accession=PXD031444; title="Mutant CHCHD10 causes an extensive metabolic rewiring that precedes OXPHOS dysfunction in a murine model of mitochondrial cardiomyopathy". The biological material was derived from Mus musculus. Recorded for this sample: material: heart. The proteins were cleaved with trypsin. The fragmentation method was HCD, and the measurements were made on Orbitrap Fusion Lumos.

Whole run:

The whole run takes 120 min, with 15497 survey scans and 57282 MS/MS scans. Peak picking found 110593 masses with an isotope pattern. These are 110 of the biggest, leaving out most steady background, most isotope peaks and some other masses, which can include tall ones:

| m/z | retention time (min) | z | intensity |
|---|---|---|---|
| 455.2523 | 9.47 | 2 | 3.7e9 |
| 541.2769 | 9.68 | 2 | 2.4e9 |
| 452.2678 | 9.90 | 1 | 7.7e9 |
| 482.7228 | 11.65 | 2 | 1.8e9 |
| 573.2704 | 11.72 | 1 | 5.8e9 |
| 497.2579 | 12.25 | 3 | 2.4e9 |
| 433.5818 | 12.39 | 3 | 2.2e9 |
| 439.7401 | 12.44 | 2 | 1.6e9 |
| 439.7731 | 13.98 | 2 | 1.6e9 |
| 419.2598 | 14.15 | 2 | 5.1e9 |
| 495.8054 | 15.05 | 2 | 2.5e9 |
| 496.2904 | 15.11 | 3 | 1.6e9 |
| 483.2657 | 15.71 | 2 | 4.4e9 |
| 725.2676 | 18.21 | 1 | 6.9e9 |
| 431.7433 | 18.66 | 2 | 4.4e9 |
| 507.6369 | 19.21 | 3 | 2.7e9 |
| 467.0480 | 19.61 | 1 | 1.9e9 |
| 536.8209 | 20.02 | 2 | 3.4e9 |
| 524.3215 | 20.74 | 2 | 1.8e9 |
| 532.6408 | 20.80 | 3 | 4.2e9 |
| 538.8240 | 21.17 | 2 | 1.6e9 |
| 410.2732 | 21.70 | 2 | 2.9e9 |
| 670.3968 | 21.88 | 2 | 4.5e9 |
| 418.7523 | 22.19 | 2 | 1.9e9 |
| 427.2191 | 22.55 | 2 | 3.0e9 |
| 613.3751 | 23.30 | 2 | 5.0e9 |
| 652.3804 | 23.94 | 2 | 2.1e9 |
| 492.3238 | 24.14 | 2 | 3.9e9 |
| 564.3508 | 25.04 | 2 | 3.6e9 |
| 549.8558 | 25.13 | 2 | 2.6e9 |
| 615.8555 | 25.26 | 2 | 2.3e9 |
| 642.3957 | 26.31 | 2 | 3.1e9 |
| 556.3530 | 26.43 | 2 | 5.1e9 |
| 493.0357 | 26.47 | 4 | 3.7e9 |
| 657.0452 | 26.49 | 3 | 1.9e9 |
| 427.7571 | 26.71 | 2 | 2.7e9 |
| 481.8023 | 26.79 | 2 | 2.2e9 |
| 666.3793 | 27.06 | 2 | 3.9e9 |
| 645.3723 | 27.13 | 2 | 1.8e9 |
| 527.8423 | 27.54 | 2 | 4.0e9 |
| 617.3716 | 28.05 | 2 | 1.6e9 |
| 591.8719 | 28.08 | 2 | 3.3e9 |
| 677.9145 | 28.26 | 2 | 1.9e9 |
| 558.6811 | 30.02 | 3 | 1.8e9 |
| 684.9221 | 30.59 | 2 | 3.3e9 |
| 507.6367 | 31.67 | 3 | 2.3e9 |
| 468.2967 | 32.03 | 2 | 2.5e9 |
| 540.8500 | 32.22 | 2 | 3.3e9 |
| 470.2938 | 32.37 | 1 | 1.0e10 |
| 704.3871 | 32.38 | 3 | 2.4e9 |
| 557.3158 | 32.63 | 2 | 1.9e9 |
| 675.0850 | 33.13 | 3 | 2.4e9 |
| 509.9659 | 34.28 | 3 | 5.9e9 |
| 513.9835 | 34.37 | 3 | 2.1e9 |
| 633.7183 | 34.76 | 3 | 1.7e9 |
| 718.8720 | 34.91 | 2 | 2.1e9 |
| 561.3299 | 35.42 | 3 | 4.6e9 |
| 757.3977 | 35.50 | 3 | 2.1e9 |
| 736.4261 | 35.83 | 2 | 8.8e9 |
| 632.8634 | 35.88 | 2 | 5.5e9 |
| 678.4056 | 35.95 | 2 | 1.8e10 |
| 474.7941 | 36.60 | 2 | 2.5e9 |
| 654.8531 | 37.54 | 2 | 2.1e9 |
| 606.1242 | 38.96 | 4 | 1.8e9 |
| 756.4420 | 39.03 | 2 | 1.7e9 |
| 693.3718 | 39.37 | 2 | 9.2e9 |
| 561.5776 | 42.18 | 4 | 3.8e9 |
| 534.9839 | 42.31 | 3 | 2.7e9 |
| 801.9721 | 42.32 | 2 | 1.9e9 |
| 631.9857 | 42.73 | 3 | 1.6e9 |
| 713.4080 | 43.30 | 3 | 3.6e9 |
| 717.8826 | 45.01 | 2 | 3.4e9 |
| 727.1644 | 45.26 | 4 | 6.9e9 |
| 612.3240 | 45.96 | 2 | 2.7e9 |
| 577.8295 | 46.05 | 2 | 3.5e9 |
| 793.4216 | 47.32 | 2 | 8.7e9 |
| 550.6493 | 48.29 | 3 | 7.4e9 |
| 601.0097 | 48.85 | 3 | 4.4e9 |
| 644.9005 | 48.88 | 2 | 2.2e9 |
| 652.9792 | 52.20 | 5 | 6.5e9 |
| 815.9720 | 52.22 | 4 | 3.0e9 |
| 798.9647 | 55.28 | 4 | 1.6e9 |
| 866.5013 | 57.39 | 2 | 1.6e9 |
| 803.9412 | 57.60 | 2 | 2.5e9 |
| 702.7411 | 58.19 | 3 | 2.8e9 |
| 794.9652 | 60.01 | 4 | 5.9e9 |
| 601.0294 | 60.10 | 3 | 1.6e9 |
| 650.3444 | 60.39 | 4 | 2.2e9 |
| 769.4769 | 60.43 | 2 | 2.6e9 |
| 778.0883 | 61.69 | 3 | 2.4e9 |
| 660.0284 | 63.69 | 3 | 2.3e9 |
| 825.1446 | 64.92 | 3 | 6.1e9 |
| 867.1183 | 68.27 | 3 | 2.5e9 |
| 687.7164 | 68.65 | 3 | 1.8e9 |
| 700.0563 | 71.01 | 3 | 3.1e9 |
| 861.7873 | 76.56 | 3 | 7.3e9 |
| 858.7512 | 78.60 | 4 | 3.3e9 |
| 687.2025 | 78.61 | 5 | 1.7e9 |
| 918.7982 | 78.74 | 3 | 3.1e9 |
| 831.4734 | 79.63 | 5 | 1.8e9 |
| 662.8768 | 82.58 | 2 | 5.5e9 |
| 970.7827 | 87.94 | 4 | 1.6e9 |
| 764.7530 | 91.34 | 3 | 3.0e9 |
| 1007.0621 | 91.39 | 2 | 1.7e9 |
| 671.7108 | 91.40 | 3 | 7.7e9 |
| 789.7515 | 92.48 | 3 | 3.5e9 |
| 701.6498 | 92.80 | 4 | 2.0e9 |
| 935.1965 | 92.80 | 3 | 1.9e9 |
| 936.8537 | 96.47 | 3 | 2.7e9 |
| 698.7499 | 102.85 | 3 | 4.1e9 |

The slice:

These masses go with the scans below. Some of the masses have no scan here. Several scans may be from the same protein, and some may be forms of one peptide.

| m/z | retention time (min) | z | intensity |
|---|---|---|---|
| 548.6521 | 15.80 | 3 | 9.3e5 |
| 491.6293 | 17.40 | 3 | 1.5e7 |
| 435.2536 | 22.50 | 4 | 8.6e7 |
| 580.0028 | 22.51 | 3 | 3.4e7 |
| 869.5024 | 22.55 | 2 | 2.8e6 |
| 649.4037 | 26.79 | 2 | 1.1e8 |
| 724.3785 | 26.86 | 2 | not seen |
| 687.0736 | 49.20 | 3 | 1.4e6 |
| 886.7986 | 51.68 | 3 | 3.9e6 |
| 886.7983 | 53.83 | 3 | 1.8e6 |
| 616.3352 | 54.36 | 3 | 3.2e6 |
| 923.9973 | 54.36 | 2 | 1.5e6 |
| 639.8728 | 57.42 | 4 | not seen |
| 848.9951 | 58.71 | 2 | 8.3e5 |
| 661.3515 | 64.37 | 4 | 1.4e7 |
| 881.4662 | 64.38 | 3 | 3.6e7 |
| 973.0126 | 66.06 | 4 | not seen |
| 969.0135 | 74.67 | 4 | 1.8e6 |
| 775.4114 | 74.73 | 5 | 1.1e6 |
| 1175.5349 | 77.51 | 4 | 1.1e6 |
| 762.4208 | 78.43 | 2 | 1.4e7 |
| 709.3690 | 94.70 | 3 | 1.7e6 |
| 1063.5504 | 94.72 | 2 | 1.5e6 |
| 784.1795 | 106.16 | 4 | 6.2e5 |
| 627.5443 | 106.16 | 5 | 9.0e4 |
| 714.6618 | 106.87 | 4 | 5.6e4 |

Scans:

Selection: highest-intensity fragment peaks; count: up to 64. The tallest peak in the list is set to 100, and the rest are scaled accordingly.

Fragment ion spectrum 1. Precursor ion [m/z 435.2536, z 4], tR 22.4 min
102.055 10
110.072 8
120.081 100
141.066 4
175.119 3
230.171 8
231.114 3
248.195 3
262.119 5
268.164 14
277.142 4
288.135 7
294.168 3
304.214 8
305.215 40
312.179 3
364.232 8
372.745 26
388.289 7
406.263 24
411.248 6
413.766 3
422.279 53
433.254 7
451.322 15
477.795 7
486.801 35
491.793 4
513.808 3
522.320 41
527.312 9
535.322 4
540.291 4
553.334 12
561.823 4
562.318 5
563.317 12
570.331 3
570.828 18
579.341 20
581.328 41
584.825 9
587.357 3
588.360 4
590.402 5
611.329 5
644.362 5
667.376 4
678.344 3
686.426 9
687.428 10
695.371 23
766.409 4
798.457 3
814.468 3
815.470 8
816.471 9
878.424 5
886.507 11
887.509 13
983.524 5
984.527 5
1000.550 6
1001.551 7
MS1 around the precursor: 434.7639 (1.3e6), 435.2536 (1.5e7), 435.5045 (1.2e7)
Marked peaks:
| m/z | ion |
|---|---|
| 120.081 | imm F |
| 422.279 | y4++ |
| 522.320 | y6++ |
| 581.328 | b2 |
| 305.215 | cleaved tag |
| 486.801 | y5++ |
| 372.745 | y3++ |
| 406.263 | a1 |
| 695.371 | b3 |
| 579.341 | y7++ |
| 570.828 | y7-NH3++ |
| 451.322 | y1 |
| 553.334 | a2 |
| 563.317 | b2-H2O |
| 102.055 | imm E |
| 364.232 | y3-NH3++ |
| 110.072 | imm H |
| 304.214 | y2++ |
| 477.795 | y5-H2O++ |
| 262.119 | internal-FN |
| 878.424 | b5-NH3 |
| 590.402 | y2-NH3 |
| 644.362 | y8-NH3++ |
| 766.409 | b4 |
| 667.376 | a3 |
| 413.766 | y4-NH3++ |
| 513.808 | y6-NH3++ |
| 570.331 | y7-H2O++ |
| 678.344 | b3-NH3 |
| 294.168 | internal-HR |
Rank 1: [+304.2071]-EFNAEVHRK[+304.2071]
Certainty: 99%
From: Large ribosomal subunit protein uL18 (Rpl5, P47962)

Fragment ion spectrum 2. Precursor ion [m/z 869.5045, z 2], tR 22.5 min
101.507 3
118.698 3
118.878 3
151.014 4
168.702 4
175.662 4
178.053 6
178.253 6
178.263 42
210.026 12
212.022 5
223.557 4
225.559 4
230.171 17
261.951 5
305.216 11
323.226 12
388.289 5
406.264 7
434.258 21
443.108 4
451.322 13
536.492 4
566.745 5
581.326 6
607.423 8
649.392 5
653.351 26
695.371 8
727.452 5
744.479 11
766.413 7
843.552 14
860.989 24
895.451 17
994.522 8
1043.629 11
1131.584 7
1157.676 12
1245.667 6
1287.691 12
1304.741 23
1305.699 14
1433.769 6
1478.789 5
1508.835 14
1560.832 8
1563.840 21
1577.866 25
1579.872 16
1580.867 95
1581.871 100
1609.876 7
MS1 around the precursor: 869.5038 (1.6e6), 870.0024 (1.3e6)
Same neutral mass as scan 1, at another charge and at about the same time. Recurring here: that scan's b2, b3, b4 and y1.
Marked peaks:
| m/z | ion |
|---|---|
| 860.989 | parent-NH3++ |
| 1304.741 | y8 |
| 434.258 | b1 |
| 895.451 | b5 |
| 843.552 | y4 |
| 451.322 | y1 |
| 1287.691 | b8 |
| 1157.676 | y7 |
| 305.216 | cleaved tag |
| 1043.629 | y6 |
| 744.479 | y3 |
| 607.423 | y2 |
| 695.371 | b3 |
| 994.522 | b6 |
| 1131.584 | b7 |
| 406.264 | a1 |
| 766.413 | b4 |
| 581.326 | b2 |
| 727.452 | y3-NH3 |
Rank 1: [+304.2071]-EFNAEVHRK[+304.2071]
Certainty: 90%
From: Large ribosomal subunit protein uL18 (Rpl5, P47962)

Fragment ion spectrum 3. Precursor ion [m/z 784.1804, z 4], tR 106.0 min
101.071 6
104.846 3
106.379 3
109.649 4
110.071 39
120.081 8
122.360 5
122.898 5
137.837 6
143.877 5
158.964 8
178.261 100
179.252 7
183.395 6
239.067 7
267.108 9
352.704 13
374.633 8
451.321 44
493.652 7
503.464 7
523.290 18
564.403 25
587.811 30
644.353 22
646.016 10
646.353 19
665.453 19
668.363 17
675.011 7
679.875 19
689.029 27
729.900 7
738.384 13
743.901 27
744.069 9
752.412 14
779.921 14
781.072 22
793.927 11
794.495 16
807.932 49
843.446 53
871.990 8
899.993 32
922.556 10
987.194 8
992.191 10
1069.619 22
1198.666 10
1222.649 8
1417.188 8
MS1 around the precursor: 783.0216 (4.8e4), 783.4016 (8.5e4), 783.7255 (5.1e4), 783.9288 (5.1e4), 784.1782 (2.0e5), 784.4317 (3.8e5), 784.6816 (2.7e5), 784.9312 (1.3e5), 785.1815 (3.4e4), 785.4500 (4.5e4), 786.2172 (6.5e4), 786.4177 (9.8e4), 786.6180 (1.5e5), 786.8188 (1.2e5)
Marked peaks:
| m/z | ion |
|---|---|
| 843.446 | b12++ |
| 807.932 | b11++ |
| 451.321 | y1 |
| 110.071 | imm H |
| 899.993 | b13++ |
| 587.811 | b7++ |
| 743.901 | b10++ |
| 689.029 | b15+++ |
| 564.403 | y2 |
| 1069.619 | y6 |
| 644.353 | b8++ |
| 679.875 | b9++ |
| 646.353 | b14+++ isotope |
| 665.453 | y3 |
| 523.290 | b6++ |
| 668.363 | y8++ |
| 794.495 | y4 |
| 779.921 | parent-NH3++++ |
| 352.704 | b3++ |
| 1198.666 | y7 |
| 922.556 | y5 |
| 646.016 | b14+++ |
| 267.108 | internal-HE |
| 120.081 | imm F |
| 101.071 | imm Q |
Rank 1: [+304.2071]-RQDNVQELAQQAIHEFQETLK[+304.2071]
Certainty: 99%
From: Antiviral innate immune response effector IFIT1 (Ifit1, Q64282)

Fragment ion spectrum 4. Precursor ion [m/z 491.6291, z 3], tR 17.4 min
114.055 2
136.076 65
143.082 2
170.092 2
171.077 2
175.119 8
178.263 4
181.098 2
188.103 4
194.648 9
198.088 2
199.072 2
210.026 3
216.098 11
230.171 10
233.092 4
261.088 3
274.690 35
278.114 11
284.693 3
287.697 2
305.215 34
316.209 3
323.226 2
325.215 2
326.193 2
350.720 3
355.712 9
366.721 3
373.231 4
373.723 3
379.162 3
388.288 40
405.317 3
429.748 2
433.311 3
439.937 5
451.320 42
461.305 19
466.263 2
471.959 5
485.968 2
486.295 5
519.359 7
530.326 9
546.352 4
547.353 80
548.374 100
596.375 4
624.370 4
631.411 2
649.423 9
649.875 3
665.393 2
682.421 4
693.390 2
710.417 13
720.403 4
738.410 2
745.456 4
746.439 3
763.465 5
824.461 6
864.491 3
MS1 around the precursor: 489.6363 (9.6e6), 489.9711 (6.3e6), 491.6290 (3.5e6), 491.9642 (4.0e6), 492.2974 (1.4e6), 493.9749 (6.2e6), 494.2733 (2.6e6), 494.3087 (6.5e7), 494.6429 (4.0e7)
Marked peaks:
| m/z | ion |
|---|---|
| 548.374 | y2 |
| 547.353 | b2 |
| 136.076 | imm Y |
| 451.320 | y1 |
| 274.690 | y2++ |
| 305.215 | cleaved tag |
| 710.417 | b3 |
| 216.098 | internal-NT |
| 278.114 | internal-YN |
| 355.712 | b3++ |
| 530.326 | b2-NH3 |
| 649.423 | y3 |
| 519.359 | a2 |
| 824.461 | b4 |
| 763.465 | y4 |
| 682.421 | a3 |
| 596.375 | internal-K[+304.2071]Y |
| 745.456 | y4-H2O |
| 373.231 | y4-H2O++ |
| 188.103 | internal-NT-CO |
| 746.439 | y4-NH3 |
| 373.723 | y4-NH3++ |
| 379.162 | internal-YNT |
| 316.209 | y3-H2O++ |
| 433.311 | y1-H2O |
| 325.215 | y3++ |
| 198.088 | internal-NT-H2O |
| 693.390 | b3-NH3 |
| 631.411 | y3-H2O |
Rank 1: NK[+304.2071]YNTPK[+304.2071]
Certainty: 95%
From: Large ribosomal subunit protein uL18 (Rpl5, P47962)

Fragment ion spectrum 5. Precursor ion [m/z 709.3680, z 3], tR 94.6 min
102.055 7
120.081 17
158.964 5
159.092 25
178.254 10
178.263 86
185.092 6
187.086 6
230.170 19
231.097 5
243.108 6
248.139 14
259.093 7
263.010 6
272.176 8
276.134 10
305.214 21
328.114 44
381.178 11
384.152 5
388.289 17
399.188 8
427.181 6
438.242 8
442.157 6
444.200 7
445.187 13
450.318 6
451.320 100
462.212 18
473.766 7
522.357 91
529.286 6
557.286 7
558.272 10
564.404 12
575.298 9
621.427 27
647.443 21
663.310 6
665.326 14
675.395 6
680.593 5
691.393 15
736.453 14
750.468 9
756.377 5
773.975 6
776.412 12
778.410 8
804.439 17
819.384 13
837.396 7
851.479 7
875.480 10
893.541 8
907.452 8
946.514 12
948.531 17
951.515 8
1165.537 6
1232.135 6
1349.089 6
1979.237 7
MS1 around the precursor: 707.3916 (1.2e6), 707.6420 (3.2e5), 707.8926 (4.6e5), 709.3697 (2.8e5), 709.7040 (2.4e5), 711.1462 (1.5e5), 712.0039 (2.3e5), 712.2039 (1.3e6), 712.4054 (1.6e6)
Marked peaks:
| m/z | ion |
|---|---|
| 451.320 | y1 |
| 522.357 | y2 |
| 328.114 | internal-PDD |
| 621.427 | y3 |
| 159.092 | imm W |
| 305.214 | cleaved tag |
| 462.212 | b3 |
| 948.531 | y6 |
| 120.081 | imm F |
| 248.139 | a2 |
| 736.453 | y4 |
| 445.187 | b3-NH3 |
| 819.384 | b6-H2O |
| 558.272 | b4-NH3 |
| 276.134 | b2 |
| 575.298 | b4 |
| 837.396 | b6 |
| 851.479 | y5 |
| 557.286 | b4-H2O |
| 444.200 | b3-H2O |
| 427.181 | internal-PDDV |
| 442.157 | internal-NPDD |
| 243.108 | internal-QN |
Rank 1: QFWIFDVQNPDDVAK[+304.2071]
Certainty: 99%
From: Platelet glycoprotein 4 (Cd36, Q08857)

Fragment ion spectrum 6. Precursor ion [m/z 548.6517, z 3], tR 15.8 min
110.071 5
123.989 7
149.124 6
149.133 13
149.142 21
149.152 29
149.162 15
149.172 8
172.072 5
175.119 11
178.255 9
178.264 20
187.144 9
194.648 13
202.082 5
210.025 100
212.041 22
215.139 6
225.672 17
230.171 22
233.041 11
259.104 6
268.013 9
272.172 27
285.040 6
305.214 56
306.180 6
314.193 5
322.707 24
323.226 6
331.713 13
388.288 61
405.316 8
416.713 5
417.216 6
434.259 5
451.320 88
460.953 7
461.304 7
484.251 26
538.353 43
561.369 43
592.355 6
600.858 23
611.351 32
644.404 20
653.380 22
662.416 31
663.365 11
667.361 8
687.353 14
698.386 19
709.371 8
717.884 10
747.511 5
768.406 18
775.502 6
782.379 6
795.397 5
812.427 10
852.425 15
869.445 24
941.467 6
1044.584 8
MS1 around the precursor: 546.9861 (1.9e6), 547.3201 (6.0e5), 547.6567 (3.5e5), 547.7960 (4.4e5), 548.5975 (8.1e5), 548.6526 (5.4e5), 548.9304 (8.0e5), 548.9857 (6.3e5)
Marked peaks:
| m/z | ion |
|---|---|
| 451.320 | y1 |
| 305.214 | cleaved tag |
| 561.369 | b2 |
| 611.351 | y2 |
| 662.416 | b3 |
| 322.707 | b3-H2O++ |
| 869.445 | y5 |
| 644.404 | b3-H2O |
| 698.386 | y3 |
| 852.425 | y5-NH3 |
| 331.713 | b3++ |
| 812.427 | y4 |
| 405.316 | a1 |
| 775.502 | b4 |
| 259.104 | internal-GNS |
| 306.180 | y2++ |
| 795.397 | y4-NH3 |
| 747.511 | a4 |
Rank 1: K[+304.2071]QTIGNSC[+57.0215]K[+304.2071]
Certainty: 95%
From: Eukaryotic translation initiation factor 5 (Eif5, P59325)

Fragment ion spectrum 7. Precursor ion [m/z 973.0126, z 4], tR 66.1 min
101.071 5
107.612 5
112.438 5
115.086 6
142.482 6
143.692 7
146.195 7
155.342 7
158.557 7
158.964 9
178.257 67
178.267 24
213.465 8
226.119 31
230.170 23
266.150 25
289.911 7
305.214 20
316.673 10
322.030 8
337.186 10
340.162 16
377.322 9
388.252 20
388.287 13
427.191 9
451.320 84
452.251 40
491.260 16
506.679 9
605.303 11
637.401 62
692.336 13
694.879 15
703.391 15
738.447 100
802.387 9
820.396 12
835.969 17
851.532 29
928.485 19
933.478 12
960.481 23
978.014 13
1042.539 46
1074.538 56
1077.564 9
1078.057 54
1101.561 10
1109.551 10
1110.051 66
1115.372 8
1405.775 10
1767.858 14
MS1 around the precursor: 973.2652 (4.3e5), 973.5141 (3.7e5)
Marked peaks:
| m/z | ion |
|---|---|
| 738.447 | y3 |
| 451.320 | y1 |
| 1110.051 | b14++ |
| 637.401 | y2 |
| 1074.538 | b13++ |
| 452.251 | b1 |
| 226.119 | internal-PQ |
| 851.532 | y4 |
| 266.150 | internal-APP |
| 960.481 | b11++ |
| 305.214 | cleaved tag |
| 835.969 | y12++ |
| 340.162 | internal-PQN |
| 491.260 | internal-PPAPQ |
| 694.879 | y9-NH3++ |
| 703.391 | y9++ |
| 605.303 | internal-PPAPQN |
| 1405.775 | y9 |
| 337.186 | internal-APPA |
| 427.191 | internal-PQNS |
| 101.071 | imm Q |
Rank 1: [+304.2071]-M[+15.9949]PTFESEETK[+304.2071]DVEAPPAPQNSQLTWK[+304.2071]
Certainty: 90%
From: Striatin-3 (Strn3, Q9ERG2)

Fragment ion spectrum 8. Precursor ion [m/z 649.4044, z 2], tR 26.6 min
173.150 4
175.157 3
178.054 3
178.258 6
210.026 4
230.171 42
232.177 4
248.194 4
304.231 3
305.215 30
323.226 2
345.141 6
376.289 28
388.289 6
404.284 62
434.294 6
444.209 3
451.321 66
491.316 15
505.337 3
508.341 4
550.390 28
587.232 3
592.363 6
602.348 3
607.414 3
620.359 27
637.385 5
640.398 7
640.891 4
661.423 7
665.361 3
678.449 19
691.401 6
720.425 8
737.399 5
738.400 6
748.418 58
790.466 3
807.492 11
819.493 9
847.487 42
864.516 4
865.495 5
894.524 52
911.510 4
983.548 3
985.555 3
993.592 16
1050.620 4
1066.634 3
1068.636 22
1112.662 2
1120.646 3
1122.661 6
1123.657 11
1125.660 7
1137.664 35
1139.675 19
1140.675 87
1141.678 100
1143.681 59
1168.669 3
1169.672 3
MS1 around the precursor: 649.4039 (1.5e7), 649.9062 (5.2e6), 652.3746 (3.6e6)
Marked peaks:
| m/z | ion |
|---|---|
| 451.321 | y1 |
| 404.284 | b1 |
| 894.524 | y6 |
| 847.487 | b6 |
| 305.215 | cleaved tag |
| 376.289 | a1 |
| 620.359 | b3 |
| 678.449 | y4 |
| 491.316 | y2-NH3 |
| 819.493 | a6 |
| 661.423 | y4-NH3 |
| 640.398 | parent-H2O++ |
| 434.294 | y1-NH3 |
| 592.363 | a3 |
| 691.401 | b4 |
| 640.891 | parent-NH3++ |
| 508.341 | y2 |
| 602.348 | b3-H2O |
| 607.414 | y3 |
| 790.466 | b5 |
| 505.337 | b2 |
Rank 1: [+304.2071]-VTDAVGK[+304.2071]
Certainty: 75%

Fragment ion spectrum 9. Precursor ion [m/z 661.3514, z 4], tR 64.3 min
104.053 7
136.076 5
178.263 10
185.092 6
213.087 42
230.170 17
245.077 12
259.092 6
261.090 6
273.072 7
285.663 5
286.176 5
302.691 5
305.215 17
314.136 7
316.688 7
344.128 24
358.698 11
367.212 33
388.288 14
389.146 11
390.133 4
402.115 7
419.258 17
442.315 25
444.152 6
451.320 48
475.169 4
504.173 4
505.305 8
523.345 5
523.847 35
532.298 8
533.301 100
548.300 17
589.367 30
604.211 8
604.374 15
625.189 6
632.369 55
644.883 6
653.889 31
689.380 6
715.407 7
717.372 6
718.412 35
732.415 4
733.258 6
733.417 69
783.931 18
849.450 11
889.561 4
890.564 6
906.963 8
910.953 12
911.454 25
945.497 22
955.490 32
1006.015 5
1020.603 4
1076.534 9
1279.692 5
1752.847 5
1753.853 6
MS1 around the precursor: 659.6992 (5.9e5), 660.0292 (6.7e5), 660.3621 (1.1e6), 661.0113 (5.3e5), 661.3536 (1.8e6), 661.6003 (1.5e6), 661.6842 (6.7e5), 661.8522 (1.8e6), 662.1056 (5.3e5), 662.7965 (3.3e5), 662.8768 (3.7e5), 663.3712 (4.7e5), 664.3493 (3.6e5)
Marked peaks:
| m/z | ion |
|---|---|
| 533.301 | b2 |
| 733.417 | b4 |
| 632.369 | b3 |
| 451.320 | y1 |
| 213.087 | internal-PD |
| 718.412 | y6++ |
| 523.847 | y3++ |
| 955.490 | y10++ |
| 653.889 | y5++ |
| 589.367 | y4++ |
| 442.315 | y2++ |
| 344.128 | internal-PDM |
| 945.497 | b6 |
| 783.931 | y7++ |
| 419.258 | b1 |
| 305.215 | cleaved tag |
| 604.374 | a3 |
| 849.450 | y8++ |
| 1076.534 | b7 |
| 604.211 | internal-PDMME |
| 505.305 | a2 |
| 906.963 | y9++ |
| 104.053 | imm M |
| 715.407 | b4-H2O |
| 314.136 | internal-TPD |
| 644.883 | y5-H2O++ |
| 185.092 | internal-PD-CO |
| 261.090 | internal-ME |
| 733.258 | internal-PDMMEE |
| 259.092 | internal-EE |
| 136.076 | imm Y |
| 1006.015 | y11++ |
| 390.133 | internal-MEE |
| 475.169 | internal-PDMM |
Rank 1: [+304.2071]-NNVTPDMMEEMYK[+304.2071]K[+304.2071]
Certainty: 99%
From: Large ribosomal subunit protein uL18 (Rpl5, P47962)

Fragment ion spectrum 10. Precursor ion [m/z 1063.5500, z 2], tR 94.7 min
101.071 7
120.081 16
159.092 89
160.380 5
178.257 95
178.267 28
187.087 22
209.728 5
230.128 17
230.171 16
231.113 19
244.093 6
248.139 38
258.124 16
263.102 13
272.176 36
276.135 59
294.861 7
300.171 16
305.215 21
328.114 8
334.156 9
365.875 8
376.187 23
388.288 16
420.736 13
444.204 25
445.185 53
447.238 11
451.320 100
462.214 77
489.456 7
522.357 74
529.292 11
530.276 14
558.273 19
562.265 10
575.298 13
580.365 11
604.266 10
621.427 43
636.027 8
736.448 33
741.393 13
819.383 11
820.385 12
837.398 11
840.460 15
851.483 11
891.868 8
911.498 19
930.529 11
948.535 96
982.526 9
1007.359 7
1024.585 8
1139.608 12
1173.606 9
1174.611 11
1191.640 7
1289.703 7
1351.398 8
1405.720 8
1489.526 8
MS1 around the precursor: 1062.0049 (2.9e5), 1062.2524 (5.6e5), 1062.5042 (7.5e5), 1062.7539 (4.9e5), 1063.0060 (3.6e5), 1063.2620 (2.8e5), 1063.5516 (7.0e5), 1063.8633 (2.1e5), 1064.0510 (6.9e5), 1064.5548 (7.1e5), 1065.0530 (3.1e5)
Same neutral mass as scan 5, in a different charge state and at about the same time. Recurring here: that scan's b4, b6, y1, y2, y3, y4, y5 and y6.
Marked peaks:
| m/z | ion |
|---|---|
| 451.320 | y1 |
| 948.535 | y6 |
| 159.092 | imm W |
| 462.214 | b3 |
| 522.357 | y2 |
| 276.135 | b2 |
| 445.185 | b3-NH3 |
| 621.427 | y3 |
| 248.139 | a2 |
| 272.176 | internal-WI-CO |
| 736.448 | y4 |
| 444.204 | b3-H2O |
| 376.187 | internal-IFD |
| 305.215 | cleaved tag |
| 558.273 | b4-NH3 |
| 258.124 | b2-H2O |
| 120.081 | imm F |
| 300.171 | internal-WI |
| 263.102 | internal-FD |
| 575.298 | b4 |
| 851.483 | y5 |
| 837.398 | b6 |
| 819.383 | b6-H2O |
| 1174.611 | y8-NH3 isotope |
| 447.238 | internal-FWI |
| 930.529 | y6-H2O |
| 562.265 | internal-WIFD |
| 334.156 | internal-FW |
| 1173.606 | y8-NH3 |
| 328.114 | internal-PDD |
| 101.071 | a1 |
| 1289.703 | y9 |
Rank 1: QFWIFDVQNPDDVAK[+304.2071]
Certainty: 99%
From: Platelet glycoprotein 4 (Cd36, Q08857)

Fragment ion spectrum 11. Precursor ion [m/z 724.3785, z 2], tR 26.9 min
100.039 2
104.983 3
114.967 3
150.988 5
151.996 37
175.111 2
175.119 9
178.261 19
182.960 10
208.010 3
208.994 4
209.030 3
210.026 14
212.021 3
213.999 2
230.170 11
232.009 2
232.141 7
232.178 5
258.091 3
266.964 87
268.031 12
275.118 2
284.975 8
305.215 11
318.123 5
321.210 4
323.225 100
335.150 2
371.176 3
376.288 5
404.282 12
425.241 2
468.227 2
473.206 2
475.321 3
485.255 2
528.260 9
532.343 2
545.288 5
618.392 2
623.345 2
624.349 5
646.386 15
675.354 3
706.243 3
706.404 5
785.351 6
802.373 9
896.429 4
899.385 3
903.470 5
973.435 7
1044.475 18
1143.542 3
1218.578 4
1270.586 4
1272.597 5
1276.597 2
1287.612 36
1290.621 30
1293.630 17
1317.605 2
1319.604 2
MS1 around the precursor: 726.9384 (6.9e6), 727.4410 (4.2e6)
Marked peaks:
| m/z | ion |
|---|---|
| 1044.475 | y9 |
| 646.386 | b4 |
| 404.282 | b1 |
| 305.215 | cleaved tag |
| 802.373 | y6 |
| 528.260 | y4-NH3 |
| 175.119 | y1 |
| 973.435 | y8 |
| 785.351 | y6-NH3 |
| 376.288 | a1 |
| 545.288 | y4 |
| 903.470 | b6 |
| 318.123 | y2-NH3 |
| 475.321 | b2 |
| 899.385 | y7-NH3 |
| 532.343 | b3 |
| 335.150 | y2 |
| 618.392 | a4 |
Rank 1: [+304.2071]-VAGNPC[+57.0215]PIC[+57.0215]R
Certainty: 99%
From: Small ribosomal subunit protein mS40 (Mrps18b, Q99N84)

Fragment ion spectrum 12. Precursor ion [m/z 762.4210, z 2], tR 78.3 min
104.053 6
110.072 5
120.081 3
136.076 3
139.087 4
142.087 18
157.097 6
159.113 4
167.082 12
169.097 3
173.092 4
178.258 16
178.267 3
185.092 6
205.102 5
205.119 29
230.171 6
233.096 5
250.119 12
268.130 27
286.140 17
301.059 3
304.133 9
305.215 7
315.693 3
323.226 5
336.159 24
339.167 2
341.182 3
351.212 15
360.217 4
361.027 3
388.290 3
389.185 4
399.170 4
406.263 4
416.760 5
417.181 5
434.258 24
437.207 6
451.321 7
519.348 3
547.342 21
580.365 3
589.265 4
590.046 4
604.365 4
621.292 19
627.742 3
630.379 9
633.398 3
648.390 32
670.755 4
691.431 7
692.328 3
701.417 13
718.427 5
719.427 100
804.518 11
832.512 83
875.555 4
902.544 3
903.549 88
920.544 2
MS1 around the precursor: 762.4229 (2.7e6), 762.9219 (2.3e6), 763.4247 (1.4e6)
Marked peaks: no assignments
Rank 1: unknown

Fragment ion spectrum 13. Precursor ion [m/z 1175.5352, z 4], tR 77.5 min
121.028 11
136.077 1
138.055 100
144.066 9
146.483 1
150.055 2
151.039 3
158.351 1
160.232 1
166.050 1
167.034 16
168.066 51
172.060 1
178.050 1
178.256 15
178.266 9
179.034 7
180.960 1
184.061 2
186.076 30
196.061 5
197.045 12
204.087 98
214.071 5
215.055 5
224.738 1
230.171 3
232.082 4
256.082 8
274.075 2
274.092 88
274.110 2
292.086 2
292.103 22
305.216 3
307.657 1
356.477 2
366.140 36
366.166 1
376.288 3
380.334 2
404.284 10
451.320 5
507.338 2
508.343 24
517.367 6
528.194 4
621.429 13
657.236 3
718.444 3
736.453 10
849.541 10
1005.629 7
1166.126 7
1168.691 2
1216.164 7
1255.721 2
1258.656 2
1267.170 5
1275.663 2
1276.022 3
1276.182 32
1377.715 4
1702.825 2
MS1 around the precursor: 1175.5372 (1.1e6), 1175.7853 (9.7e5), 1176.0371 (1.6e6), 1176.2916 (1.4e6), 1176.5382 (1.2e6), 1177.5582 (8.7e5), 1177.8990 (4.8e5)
Marked peaks:
| m/z | ion |
|---|---|
| 138.055 | oxonium HexNAc fragment |
| 204.087 | oxonium HexNAc |
| 168.066 | oxonium HexNAc-2H2O |
| 366.140 | oxonium HexHexNAc |
| 1276.182 | Y1++ |
| 186.076 | oxonium HexNAc-H2O |
| 508.343 | y2 |
| 621.429 | y3 |
| 736.453 | y4 |
| 849.541 | y5 |
| 404.284 | b1 |
| 144.066 | oxonium HexNAc fragment |
| 1005.629 | y7 |
| 517.367 | b2 |
| 451.320 | y1 |
| 528.194 | oxonium Hex2HexNAc |
| 1377.715 | Y2++ |
| 305.216 | cleaved tag |
| 718.444 | b4 |
| 376.288 | a1 |
| 1168.691 | y8 |
| 1255.721 | y9 |
| 136.077 | imm Y |
Rank 1: [+304.2071]-VISNNC[+57.0215]TSYGVLDIGK[+304.2071] plus an N-glycan near 2351 Da; its composition is open
Certainty: 90%
From: Platelet glycoprotein 4 (Cd36, Q08857)

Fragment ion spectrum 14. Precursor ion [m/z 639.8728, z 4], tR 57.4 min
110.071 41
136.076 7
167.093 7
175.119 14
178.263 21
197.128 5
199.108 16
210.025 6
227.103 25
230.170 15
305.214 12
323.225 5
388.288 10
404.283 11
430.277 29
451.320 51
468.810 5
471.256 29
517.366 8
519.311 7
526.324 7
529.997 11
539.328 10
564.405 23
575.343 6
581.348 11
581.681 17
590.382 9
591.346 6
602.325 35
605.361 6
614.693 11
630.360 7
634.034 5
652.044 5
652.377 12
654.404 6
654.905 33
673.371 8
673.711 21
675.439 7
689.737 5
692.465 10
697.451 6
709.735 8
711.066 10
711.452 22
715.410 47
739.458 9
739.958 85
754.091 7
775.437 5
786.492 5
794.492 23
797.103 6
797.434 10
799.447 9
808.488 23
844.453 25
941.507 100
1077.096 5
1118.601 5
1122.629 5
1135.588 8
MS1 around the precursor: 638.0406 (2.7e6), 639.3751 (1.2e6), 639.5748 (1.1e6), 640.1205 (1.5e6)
Marked peaks:
| m/z | ion |
|---|---|
| 941.507 | y9 |
| 739.958 | b8++ |
| 715.410 | y7 |
| 110.071 | imm H |
| 602.325 | y6 |
| 654.905 | b6++ |
| 430.277 | y4 |
| 471.256 | y9++ |
| 227.103 | internal-PE |
| 844.453 | y8 |
| 808.488 | b9++ |
| 711.452 | b7++ |
| 199.108 | internal-PE-CO |
| 175.119 | y1 |
| 305.214 | cleaved tag |
| 404.283 | b1 |
| 614.693 | b11+++ |
| 539.328 | b9+++ |
| 590.382 | b5++ |
| 1135.588 | y11 |
| 517.366 | b2 |
| 709.735 | b14+++ |
| 675.439 | internal-K[+304.2071]EL |
| 1077.096 | y17++ |
Rank 1: [+304.2071]-VLTEK[+304.2071]ELGHPEIGDAIAR
Certainty: 99%
From: Farnesyl pyrophosphate synthase (Fdps, Q920E5)

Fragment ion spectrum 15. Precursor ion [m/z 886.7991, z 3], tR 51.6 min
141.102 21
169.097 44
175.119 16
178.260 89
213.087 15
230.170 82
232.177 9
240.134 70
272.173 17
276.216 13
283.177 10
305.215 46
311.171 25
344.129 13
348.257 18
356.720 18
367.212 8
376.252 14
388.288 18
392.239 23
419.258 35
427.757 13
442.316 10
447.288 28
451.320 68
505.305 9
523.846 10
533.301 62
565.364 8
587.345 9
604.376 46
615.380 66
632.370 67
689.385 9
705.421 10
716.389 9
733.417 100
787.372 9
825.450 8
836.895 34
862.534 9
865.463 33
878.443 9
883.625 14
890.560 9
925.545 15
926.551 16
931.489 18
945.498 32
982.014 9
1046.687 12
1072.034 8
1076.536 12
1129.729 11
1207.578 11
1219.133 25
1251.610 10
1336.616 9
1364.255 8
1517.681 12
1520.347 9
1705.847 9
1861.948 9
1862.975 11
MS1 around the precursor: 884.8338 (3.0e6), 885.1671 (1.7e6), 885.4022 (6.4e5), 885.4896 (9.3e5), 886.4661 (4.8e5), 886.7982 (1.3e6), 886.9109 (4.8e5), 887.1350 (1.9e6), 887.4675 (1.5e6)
Compared with scan 9, the neutral mass is about 16.00 Da heavier. Shared peaks include scan 9's b2, b3, b4, b6, b7, y1, y2++ and y3++.
Marked peaks:
| m/z | ion |
|---|---|
| 733.417 | b4 |
| 451.320 | y1 |
| 632.370 | b3 |
| 533.301 | b2 |
| 604.376 | a3 |
| 305.215 | cleaved tag |
| 419.258 | b1 |
| 865.463 | parent-CH4SO+++ |
| 945.498 | b6 |
| 883.625 | y2 |
| 344.129 | internal-PDM |
| 1076.536 | b7 |
| 1046.687 | y3 |
| 1129.729 | y4-CH4SO |
| 1207.578 | b8 |
| 523.846 | y3++ |
| 705.421 | a4 |
| 442.316 | y2++ |
| 716.389 | b4-NH3 |
| 505.305 | a2 |
| 1336.616 | b9 |
Rank 1: [+304.2071]-NNVTPDMMEEM[+15.9949]YK[+304.2071]K[+304.2071]
Certainty: 95%
From: Large ribosomal subunit protein uL18 (Rpl5, P47962)

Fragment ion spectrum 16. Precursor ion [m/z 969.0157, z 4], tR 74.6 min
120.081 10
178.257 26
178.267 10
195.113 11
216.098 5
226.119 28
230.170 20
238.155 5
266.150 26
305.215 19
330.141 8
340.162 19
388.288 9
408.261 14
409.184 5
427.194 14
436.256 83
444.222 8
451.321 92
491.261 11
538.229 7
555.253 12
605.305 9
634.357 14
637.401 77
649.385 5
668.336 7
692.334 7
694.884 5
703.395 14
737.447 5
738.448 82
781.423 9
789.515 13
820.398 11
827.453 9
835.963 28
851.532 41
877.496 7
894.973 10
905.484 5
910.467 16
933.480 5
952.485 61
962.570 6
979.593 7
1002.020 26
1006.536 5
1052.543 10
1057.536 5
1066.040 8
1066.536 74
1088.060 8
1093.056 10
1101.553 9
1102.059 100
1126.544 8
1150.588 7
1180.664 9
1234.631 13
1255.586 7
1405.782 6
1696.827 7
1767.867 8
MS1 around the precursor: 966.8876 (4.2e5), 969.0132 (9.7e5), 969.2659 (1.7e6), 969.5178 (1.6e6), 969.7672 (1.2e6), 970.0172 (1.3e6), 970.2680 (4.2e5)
Relative to scan 7, this peptide measures about 15.99 Da lighter. Recurring here: scan 7's y1, y2, y3, y4, y9, y9++ and y12++. Shifted by that mass, divided by the ion's charge: that scan's b1 to 436.256, b11++ to 952.485, b13++ to 1066.536, b14++ to 1102.059.
Marked peaks:
| m/z | ion |
|---|---|
| 1102.059 | b14++ |
| 451.321 | y1 |
| 436.256 | b1 |
| 738.448 | y3 |
| 637.401 | y2 |
| 1066.536 | b13++ |
| 952.485 | b11++ |
| 851.532 | y4 |
| 835.963 | y12++ |
| 226.119 | internal-PQ |
| 266.150 | internal-APP |
| 1002.020 | b12++ |
| 305.215 | cleaved tag |
| 340.162 | internal-PQN |
| 910.467 | b5 |
| 408.261 | a1 |
| 703.395 | y9++ |
| 427.194 | internal-PQNS |
| 634.357 | b3 |
| 1234.631 | b17++ |
| 555.253 | internal-PQNSQ |
| 195.113 | internal-PP |
| 491.261 | internal-PPAPQ |
| 120.081 | imm F |
| 894.973 | b10++ |
| 1093.056 | b14-H2O++ |
| 1180.664 | y7 |
| 781.423 | b4 |
| 605.305 | internal-PPAPQN |
| 827.453 | y12-NH3++ |
| 330.141 | internal-QNS |
| 1126.544 | b7 |
| 668.336 | internal-PQNSQL |
| 1255.586 | b8 |
| 1150.588 | b15++ |
| 979.593 | y5 |
| 1405.782 | y9 |
| 962.570 | y5-NH3 |
| 694.884 | y9-NH3++ |
| 649.385 | internal-TK[+304.2071]D |
| 1057.536 | b13-H2O++ |
| 216.098 | internal-SQ |
Rank 1: [+304.2071]-MPTFESEETK[+304.2071]DVEAPPAPQNSQLTWK[+304.2071]
Certainty: 99%
From: Striatin-3 (Strn3, Q9ERG2)

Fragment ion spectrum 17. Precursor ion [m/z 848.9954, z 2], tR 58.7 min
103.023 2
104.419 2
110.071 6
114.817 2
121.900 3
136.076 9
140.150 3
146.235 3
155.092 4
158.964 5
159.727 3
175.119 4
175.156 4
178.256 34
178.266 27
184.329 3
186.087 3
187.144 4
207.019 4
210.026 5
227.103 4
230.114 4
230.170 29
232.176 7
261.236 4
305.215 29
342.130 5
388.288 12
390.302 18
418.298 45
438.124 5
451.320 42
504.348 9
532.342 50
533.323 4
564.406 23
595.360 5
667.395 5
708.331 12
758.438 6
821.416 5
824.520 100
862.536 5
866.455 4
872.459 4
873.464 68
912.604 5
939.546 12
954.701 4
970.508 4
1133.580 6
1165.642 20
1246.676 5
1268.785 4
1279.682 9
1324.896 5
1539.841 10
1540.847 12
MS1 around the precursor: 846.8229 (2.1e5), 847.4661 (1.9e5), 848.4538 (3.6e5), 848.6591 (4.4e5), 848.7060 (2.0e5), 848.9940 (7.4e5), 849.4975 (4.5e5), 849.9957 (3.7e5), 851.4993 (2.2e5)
Marked peaks:
| m/z | ion |
|---|---|
| 824.520 | y4 |
| 873.464 | b5 |
| 532.342 | b2 |
| 418.298 | b1 |
| 451.320 | y1 |
| 305.215 | cleaved tag |
| 564.406 | y2 |
| 1165.642 | y7 |
| 390.302 | a1 |
| 939.546 | y5 |
| 504.348 | a2 |
| 136.076 | imm Y |
| 1279.682 | y8 |
| 1133.580 | b7 |
| 758.438 | b4 |
| 342.130 | internal-PED |
| 970.508 | b6 |
| 227.103 | internal-PE |
Rank 1: [+304.2071]-LNPEDPYLK[+304.2071]
Certainty: 99%
From: Antiviral innate immune response effector IFIT1 (Ifit1, Q64282)

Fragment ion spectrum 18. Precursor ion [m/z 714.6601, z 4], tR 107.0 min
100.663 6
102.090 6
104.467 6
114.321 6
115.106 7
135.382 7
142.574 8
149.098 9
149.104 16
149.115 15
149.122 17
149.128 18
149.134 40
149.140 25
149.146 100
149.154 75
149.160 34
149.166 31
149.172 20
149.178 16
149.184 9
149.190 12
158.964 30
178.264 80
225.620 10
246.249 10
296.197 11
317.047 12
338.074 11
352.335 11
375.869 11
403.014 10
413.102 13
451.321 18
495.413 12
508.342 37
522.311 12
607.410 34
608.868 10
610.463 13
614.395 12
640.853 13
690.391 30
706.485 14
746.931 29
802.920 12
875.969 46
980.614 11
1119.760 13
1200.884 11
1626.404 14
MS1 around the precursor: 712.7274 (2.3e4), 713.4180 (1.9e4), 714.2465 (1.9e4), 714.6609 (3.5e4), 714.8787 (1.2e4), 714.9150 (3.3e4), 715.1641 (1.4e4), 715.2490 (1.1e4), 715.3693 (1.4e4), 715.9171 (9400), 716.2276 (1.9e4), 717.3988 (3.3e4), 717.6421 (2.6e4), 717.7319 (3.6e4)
Marked peaks:
| m/z | ion |
|---|---|
| 875.969 | b10++ |
| 508.342 | y2 |
| 607.410 | y3 |
| 690.391 | b7++ |
| 746.931 | b8++ |
| 451.321 | y1 |
| 706.485 | y4 |
| 640.853 | b6++ |
| 608.868 | y9-H2O++ |
Rank 1: [+304.2071]-SDEPK[+304.2071]DVIEEVTQAVVGK[+304.2071]
Certainty: 90%
From: Golgb1 protein (Golgb1, B2RWW2)

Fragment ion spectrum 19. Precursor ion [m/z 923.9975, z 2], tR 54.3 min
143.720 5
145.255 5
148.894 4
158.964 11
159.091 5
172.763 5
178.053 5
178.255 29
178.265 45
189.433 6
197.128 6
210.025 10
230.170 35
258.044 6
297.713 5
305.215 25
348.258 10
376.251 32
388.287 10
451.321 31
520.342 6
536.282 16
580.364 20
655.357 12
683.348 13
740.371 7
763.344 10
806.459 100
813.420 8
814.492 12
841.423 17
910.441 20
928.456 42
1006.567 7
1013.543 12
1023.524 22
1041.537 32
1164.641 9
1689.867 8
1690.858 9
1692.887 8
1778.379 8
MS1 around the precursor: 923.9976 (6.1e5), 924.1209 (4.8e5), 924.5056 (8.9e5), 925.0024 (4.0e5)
Marked peaks:
| m/z | ion |
|---|---|
| 806.459 | y4 |
| 928.456 | b6 |
| 1041.537 | b7 |
| 376.251 | b1 |
| 451.321 | y1 |
| 305.215 | cleaved tag |
| 1023.524 | b7-H2O |
| 580.364 | y2 |
| 910.441 | b6-H2O |
| 841.423 | b5 |
| 536.282 | b2 |
| 683.348 | b3 |
| 1013.543 | a7 |
| 655.357 | a3 |
| 348.258 | a1 |
| 1164.641 | y8 |
| 813.420 | a5 |
| 740.371 | b4 |
| 1006.567 | y6 |
Rank 1: [+304.2071]-AC[+57.0215]FGTSLPEEK[+304.2071]
Certainty: 99%
From: Succinate dehydrogenase assembly factor 3, mitochondrial (Sdhaf3, Q8BQU3)

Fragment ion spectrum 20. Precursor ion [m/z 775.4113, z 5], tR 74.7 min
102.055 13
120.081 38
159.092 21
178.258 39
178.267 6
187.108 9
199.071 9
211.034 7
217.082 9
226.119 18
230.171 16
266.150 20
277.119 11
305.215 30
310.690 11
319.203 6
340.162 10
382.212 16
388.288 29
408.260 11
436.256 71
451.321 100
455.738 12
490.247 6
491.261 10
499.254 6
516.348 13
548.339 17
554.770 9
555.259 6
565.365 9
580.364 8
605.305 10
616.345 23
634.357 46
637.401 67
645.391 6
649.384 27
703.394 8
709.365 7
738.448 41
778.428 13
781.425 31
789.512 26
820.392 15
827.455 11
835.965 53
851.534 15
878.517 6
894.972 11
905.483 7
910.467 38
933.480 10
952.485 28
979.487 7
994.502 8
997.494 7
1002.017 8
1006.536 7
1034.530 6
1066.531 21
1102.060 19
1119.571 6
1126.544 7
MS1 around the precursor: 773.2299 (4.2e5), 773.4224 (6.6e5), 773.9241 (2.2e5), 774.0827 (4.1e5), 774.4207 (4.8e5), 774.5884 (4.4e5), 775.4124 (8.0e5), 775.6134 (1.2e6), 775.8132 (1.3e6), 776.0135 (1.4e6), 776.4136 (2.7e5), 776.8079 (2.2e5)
Same neutral mass as scan 16, in a different charge state and at about the same time. Shared peaks include scan 16's b13++, b14++, y1, y2, y3, y4, y9++ and y12++.
Marked peaks:
| m/z | ion |
|---|---|
| 451.321 | y1 |
| 436.256 | b1 |
| 637.401 | y2 |
| 835.965 | y12++ |
| 634.357 | b3 |
| 738.448 | y3 |
| 120.081 | imm F |
| 910.467 | b5 |
| 781.425 | b4 |
| 305.215 | cleaved tag |
| 952.485 | b11++ |
| 649.384 | internal-TK[+304.2071]D |
| 616.345 | b3-H2O |
| 1066.531 | b13++ |
| 159.092 | imm W |
| 266.150 | internal-APP |
| 1102.060 | b14++ |
| 226.119 | internal-PQ |
| 548.339 | internal-K[+304.2071]D |
| 851.534 | y4 |
| 102.055 | imm E |
| 778.428 | y11-H2O++ |
| 408.260 | a1 |
| 277.119 | internal-FE |
| 310.690 | y2-NH3++ |
| 827.455 | y12-NH3++ |
| 894.972 | b10++ |
| 340.162 | internal-PQN |
| 491.261 | internal-PPAPQ |
| 605.305 | internal-PPAPQN |
| 199.071 | internal-ES-H2O |
| 217.082 | internal-ES |
| 703.394 | y9++ |
| 1002.017 | b12++ |
| 979.487 | b6-H2O |
| 997.494 | b6 |
| 1126.544 | b7 |
| 319.203 | y2++ |
| 1034.530 | y16-NH3++ |
Rank 1: [+304.2071]-MPTFESEETK[+304.2071]DVEAPPAPQNSQLTWK[+304.2071]
Certainty: 99%
From: Striatin-3 (Strn3, Q9ERG2)

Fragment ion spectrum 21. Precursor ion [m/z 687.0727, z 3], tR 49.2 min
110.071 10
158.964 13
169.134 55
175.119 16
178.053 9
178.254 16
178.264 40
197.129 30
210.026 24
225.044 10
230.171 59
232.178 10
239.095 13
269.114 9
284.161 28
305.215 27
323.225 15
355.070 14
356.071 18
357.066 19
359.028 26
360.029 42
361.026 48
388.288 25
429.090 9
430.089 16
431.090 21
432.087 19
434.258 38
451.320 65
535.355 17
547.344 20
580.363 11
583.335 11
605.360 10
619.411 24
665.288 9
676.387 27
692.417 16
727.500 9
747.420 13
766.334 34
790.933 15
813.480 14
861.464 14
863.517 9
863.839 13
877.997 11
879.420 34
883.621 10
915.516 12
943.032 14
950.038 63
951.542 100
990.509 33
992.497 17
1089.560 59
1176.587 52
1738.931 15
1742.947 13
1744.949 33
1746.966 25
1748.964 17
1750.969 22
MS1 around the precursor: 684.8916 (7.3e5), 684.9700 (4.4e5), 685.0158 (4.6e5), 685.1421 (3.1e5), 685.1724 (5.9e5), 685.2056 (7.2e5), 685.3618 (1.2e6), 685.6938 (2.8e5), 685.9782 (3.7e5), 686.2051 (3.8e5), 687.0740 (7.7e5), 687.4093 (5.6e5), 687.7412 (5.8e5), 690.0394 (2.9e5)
Marked peaks:
| m/z | ion |
|---|---|
| 451.320 | y1 |
| 1176.587 | b7 |
| 434.258 | b1 |
| 990.509 | b6 |
| 305.215 | cleaved tag |
| 676.387 | b3 |
| 547.344 | b2 |
| 535.355 | y3++ |
| 692.417 | y6++ |
| 861.464 | b5 |
| 813.480 | y8++ |
| 747.420 | b4 |
| 883.621 | y2 |
Rank 1: [+304.2071]-EIEANEWK[+304.2071]K[+304.2071]
Certainty: 99%
From: Transforming acidic coiled-coil-containing protein 1 (Tacc1, Q6Y685)

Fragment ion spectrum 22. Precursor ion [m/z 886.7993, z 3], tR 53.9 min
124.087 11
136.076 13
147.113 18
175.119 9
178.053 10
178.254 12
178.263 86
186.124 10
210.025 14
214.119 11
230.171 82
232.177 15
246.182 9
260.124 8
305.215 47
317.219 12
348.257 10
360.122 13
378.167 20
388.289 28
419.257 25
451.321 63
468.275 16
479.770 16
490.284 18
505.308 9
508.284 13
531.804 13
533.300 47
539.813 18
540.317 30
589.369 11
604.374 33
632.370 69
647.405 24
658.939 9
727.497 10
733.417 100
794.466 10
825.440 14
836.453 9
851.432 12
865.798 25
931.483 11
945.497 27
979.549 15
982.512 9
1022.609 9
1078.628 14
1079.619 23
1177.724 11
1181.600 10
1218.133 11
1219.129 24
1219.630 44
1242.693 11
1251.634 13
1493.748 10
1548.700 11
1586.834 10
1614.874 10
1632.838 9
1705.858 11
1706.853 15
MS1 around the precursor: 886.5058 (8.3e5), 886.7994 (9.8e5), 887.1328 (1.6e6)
The same precursor as scan 15, but 2 min later. A modification may sit on another residue here, which would move the fragments between the two sites. The peaks in common include that scan's b1, b2, b3, b4, b6 and y1.
Marked peaks:
| m/z | ion |
|---|---|
| 733.417 | b4 |
| 632.370 | b3 |
| 451.321 | y1 |
| 305.215 | cleaved tag |
| 533.300 | b2 |
| 604.374 | a3 |
| 945.497 | b6 |
| 419.257 | b1 |
| 136.076 | imm Y |
| 1177.724 | y4 |
| 589.369 | y4++ |
| 1548.700 | b11-CH4SO |
| 505.308 | a2 |
Rank 1: [+304.2071]-NNVTPDMM[+15.9949]EEMYK[+304.2071]K[+304.2071]
Certainty: 50%
Not ruled out: [+304.2071]-NNVTPDM[+15.9949]MEEMYK[+304.2071]K[+304.2071], probability 45%
From: Large ribosomal subunit protein uL18 (Rpl5, P47962)

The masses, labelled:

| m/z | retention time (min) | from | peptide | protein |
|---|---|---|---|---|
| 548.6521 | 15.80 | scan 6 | K[+304.2071]QTIGNSC[+57.0215]K[+304.2071] | Eif5 |
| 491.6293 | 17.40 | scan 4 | NK[+304.2071]YNTPK[+304.2071] | Rpl5 |
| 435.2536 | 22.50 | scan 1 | [+304.2071]-EFNAEVHRK[+304.2071] | Rpl5 |
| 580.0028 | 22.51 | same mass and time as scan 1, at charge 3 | [+304.2071]-EFNAEVHRK[+304.2071] | Rpl5 |
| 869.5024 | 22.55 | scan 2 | [+304.2071]-EFNAEVHRK[+304.2071] | Rpl5 |
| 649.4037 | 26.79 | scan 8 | [+304.2071]-VTDAVGK[+304.2071] (uncertain) | - |
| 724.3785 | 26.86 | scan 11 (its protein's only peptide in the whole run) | [+304.2071]-VAGNPC[+57.0215]PIC[+57.0215]R | Mrps18b (rests on one peptide) |
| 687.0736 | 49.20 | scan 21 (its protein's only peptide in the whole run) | [+304.2071]-EIEANEWK[+304.2071]K[+304.2071] | Tacc1 (rests on one peptide) |
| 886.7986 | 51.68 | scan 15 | [+304.2071]-NNVTPDMMEEM[+15.9949]YK[+304.2071]K[+304.2071] | Rpl5 |
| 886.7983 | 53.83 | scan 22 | [+304.2071]-NNVTPDMM[+15.9949]EEMYK[+304.2071]K[+304.2071] (site uncertain) | Rpl5 |
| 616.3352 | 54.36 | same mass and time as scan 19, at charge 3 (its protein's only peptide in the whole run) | [+304.2071]-AC[+57.0215]FGTSLPEEK[+304.2071] | Sdhaf3 (rests on one peptide) |
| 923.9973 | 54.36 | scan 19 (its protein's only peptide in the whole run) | [+304.2071]-AC[+57.0215]FGTSLPEEK[+304.2071] | Sdhaf3 (rests on one peptide) |
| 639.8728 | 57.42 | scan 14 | [+304.2071]-VLTEK[+304.2071]ELGHPEIGDAIAR | Fdps |
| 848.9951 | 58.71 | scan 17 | [+304.2071]-LNPEDPYLK[+304.2071] | Ifit1 |
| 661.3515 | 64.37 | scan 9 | [+304.2071]-NNVTPDMMEEMYK[+304.2071]K[+304.2071] | Rpl5 |
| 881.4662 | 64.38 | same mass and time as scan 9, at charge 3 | [+304.2071]-NNVTPDMMEEMYK[+304.2071]K[+304.2071] | Rpl5 |
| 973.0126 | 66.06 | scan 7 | [+304.2071]-M[+15.9949]PTFESEETK[+304.2071]DVEAPPAPQNSQLTWK[+304.2071] | Strn3 |
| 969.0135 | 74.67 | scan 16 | [+304.2071]-MPTFESEETK[+304.2071]DVEAPPAPQNSQLTWK[+304.2071] | Strn3 |
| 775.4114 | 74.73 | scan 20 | [+304.2071]-MPTFESEETK[+304.2071]DVEAPPAPQNSQLTWK[+304.2071] | Strn3 |
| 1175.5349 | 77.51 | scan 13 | [+304.2071]-VISNNC[+57.0215]TSYGVLDIGK[+304.2071] with an N-glycan of about 2351 Da, composition not settled | Cd36 |
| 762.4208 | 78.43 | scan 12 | unassigned | - |
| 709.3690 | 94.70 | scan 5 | QFWIFDVQNPDDVAK[+304.2071] | Cd36 |
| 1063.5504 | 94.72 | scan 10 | QFWIFDVQNPDDVAK[+304.2071] | Cd36 |
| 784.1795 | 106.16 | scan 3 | [+304.2071]-RQDNVQELAQQAIHEFQETLK[+304.2071] | Ifit1 |
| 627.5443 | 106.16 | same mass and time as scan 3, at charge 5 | [+304.2071]-RQDNVQELAQQAIHEFQETLK[+304.2071] | Ifit1 |
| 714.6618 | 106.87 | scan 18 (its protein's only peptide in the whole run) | [+304.2071]-SDEPK[+304.2071]DVIEEVTQAVVGK[+304.2071] | Golgb1 (rests on one peptide) |

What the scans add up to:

- Scans 1, 2, 4, 9, 15 and 22: 3 peptides of Large ribosomal subunit protein uL18 (Rpl5, P47962). These scans cover residues 42-48, 189-197 and 229-242 of its 297 residues.
- Scans 3 and 17: 2 peptides of Antiviral innate immune response effector IFIT1 (Ifit1, Q64282). These scans cover residues 203-211 and 303-323 of its 463 residues.
- Scans 5, 10 and 13: 2 peptides of Platelet glycoprotein 4 (Cd36, Q08857). These scans cover residues 64-78 and 317-332 of its 472 residues.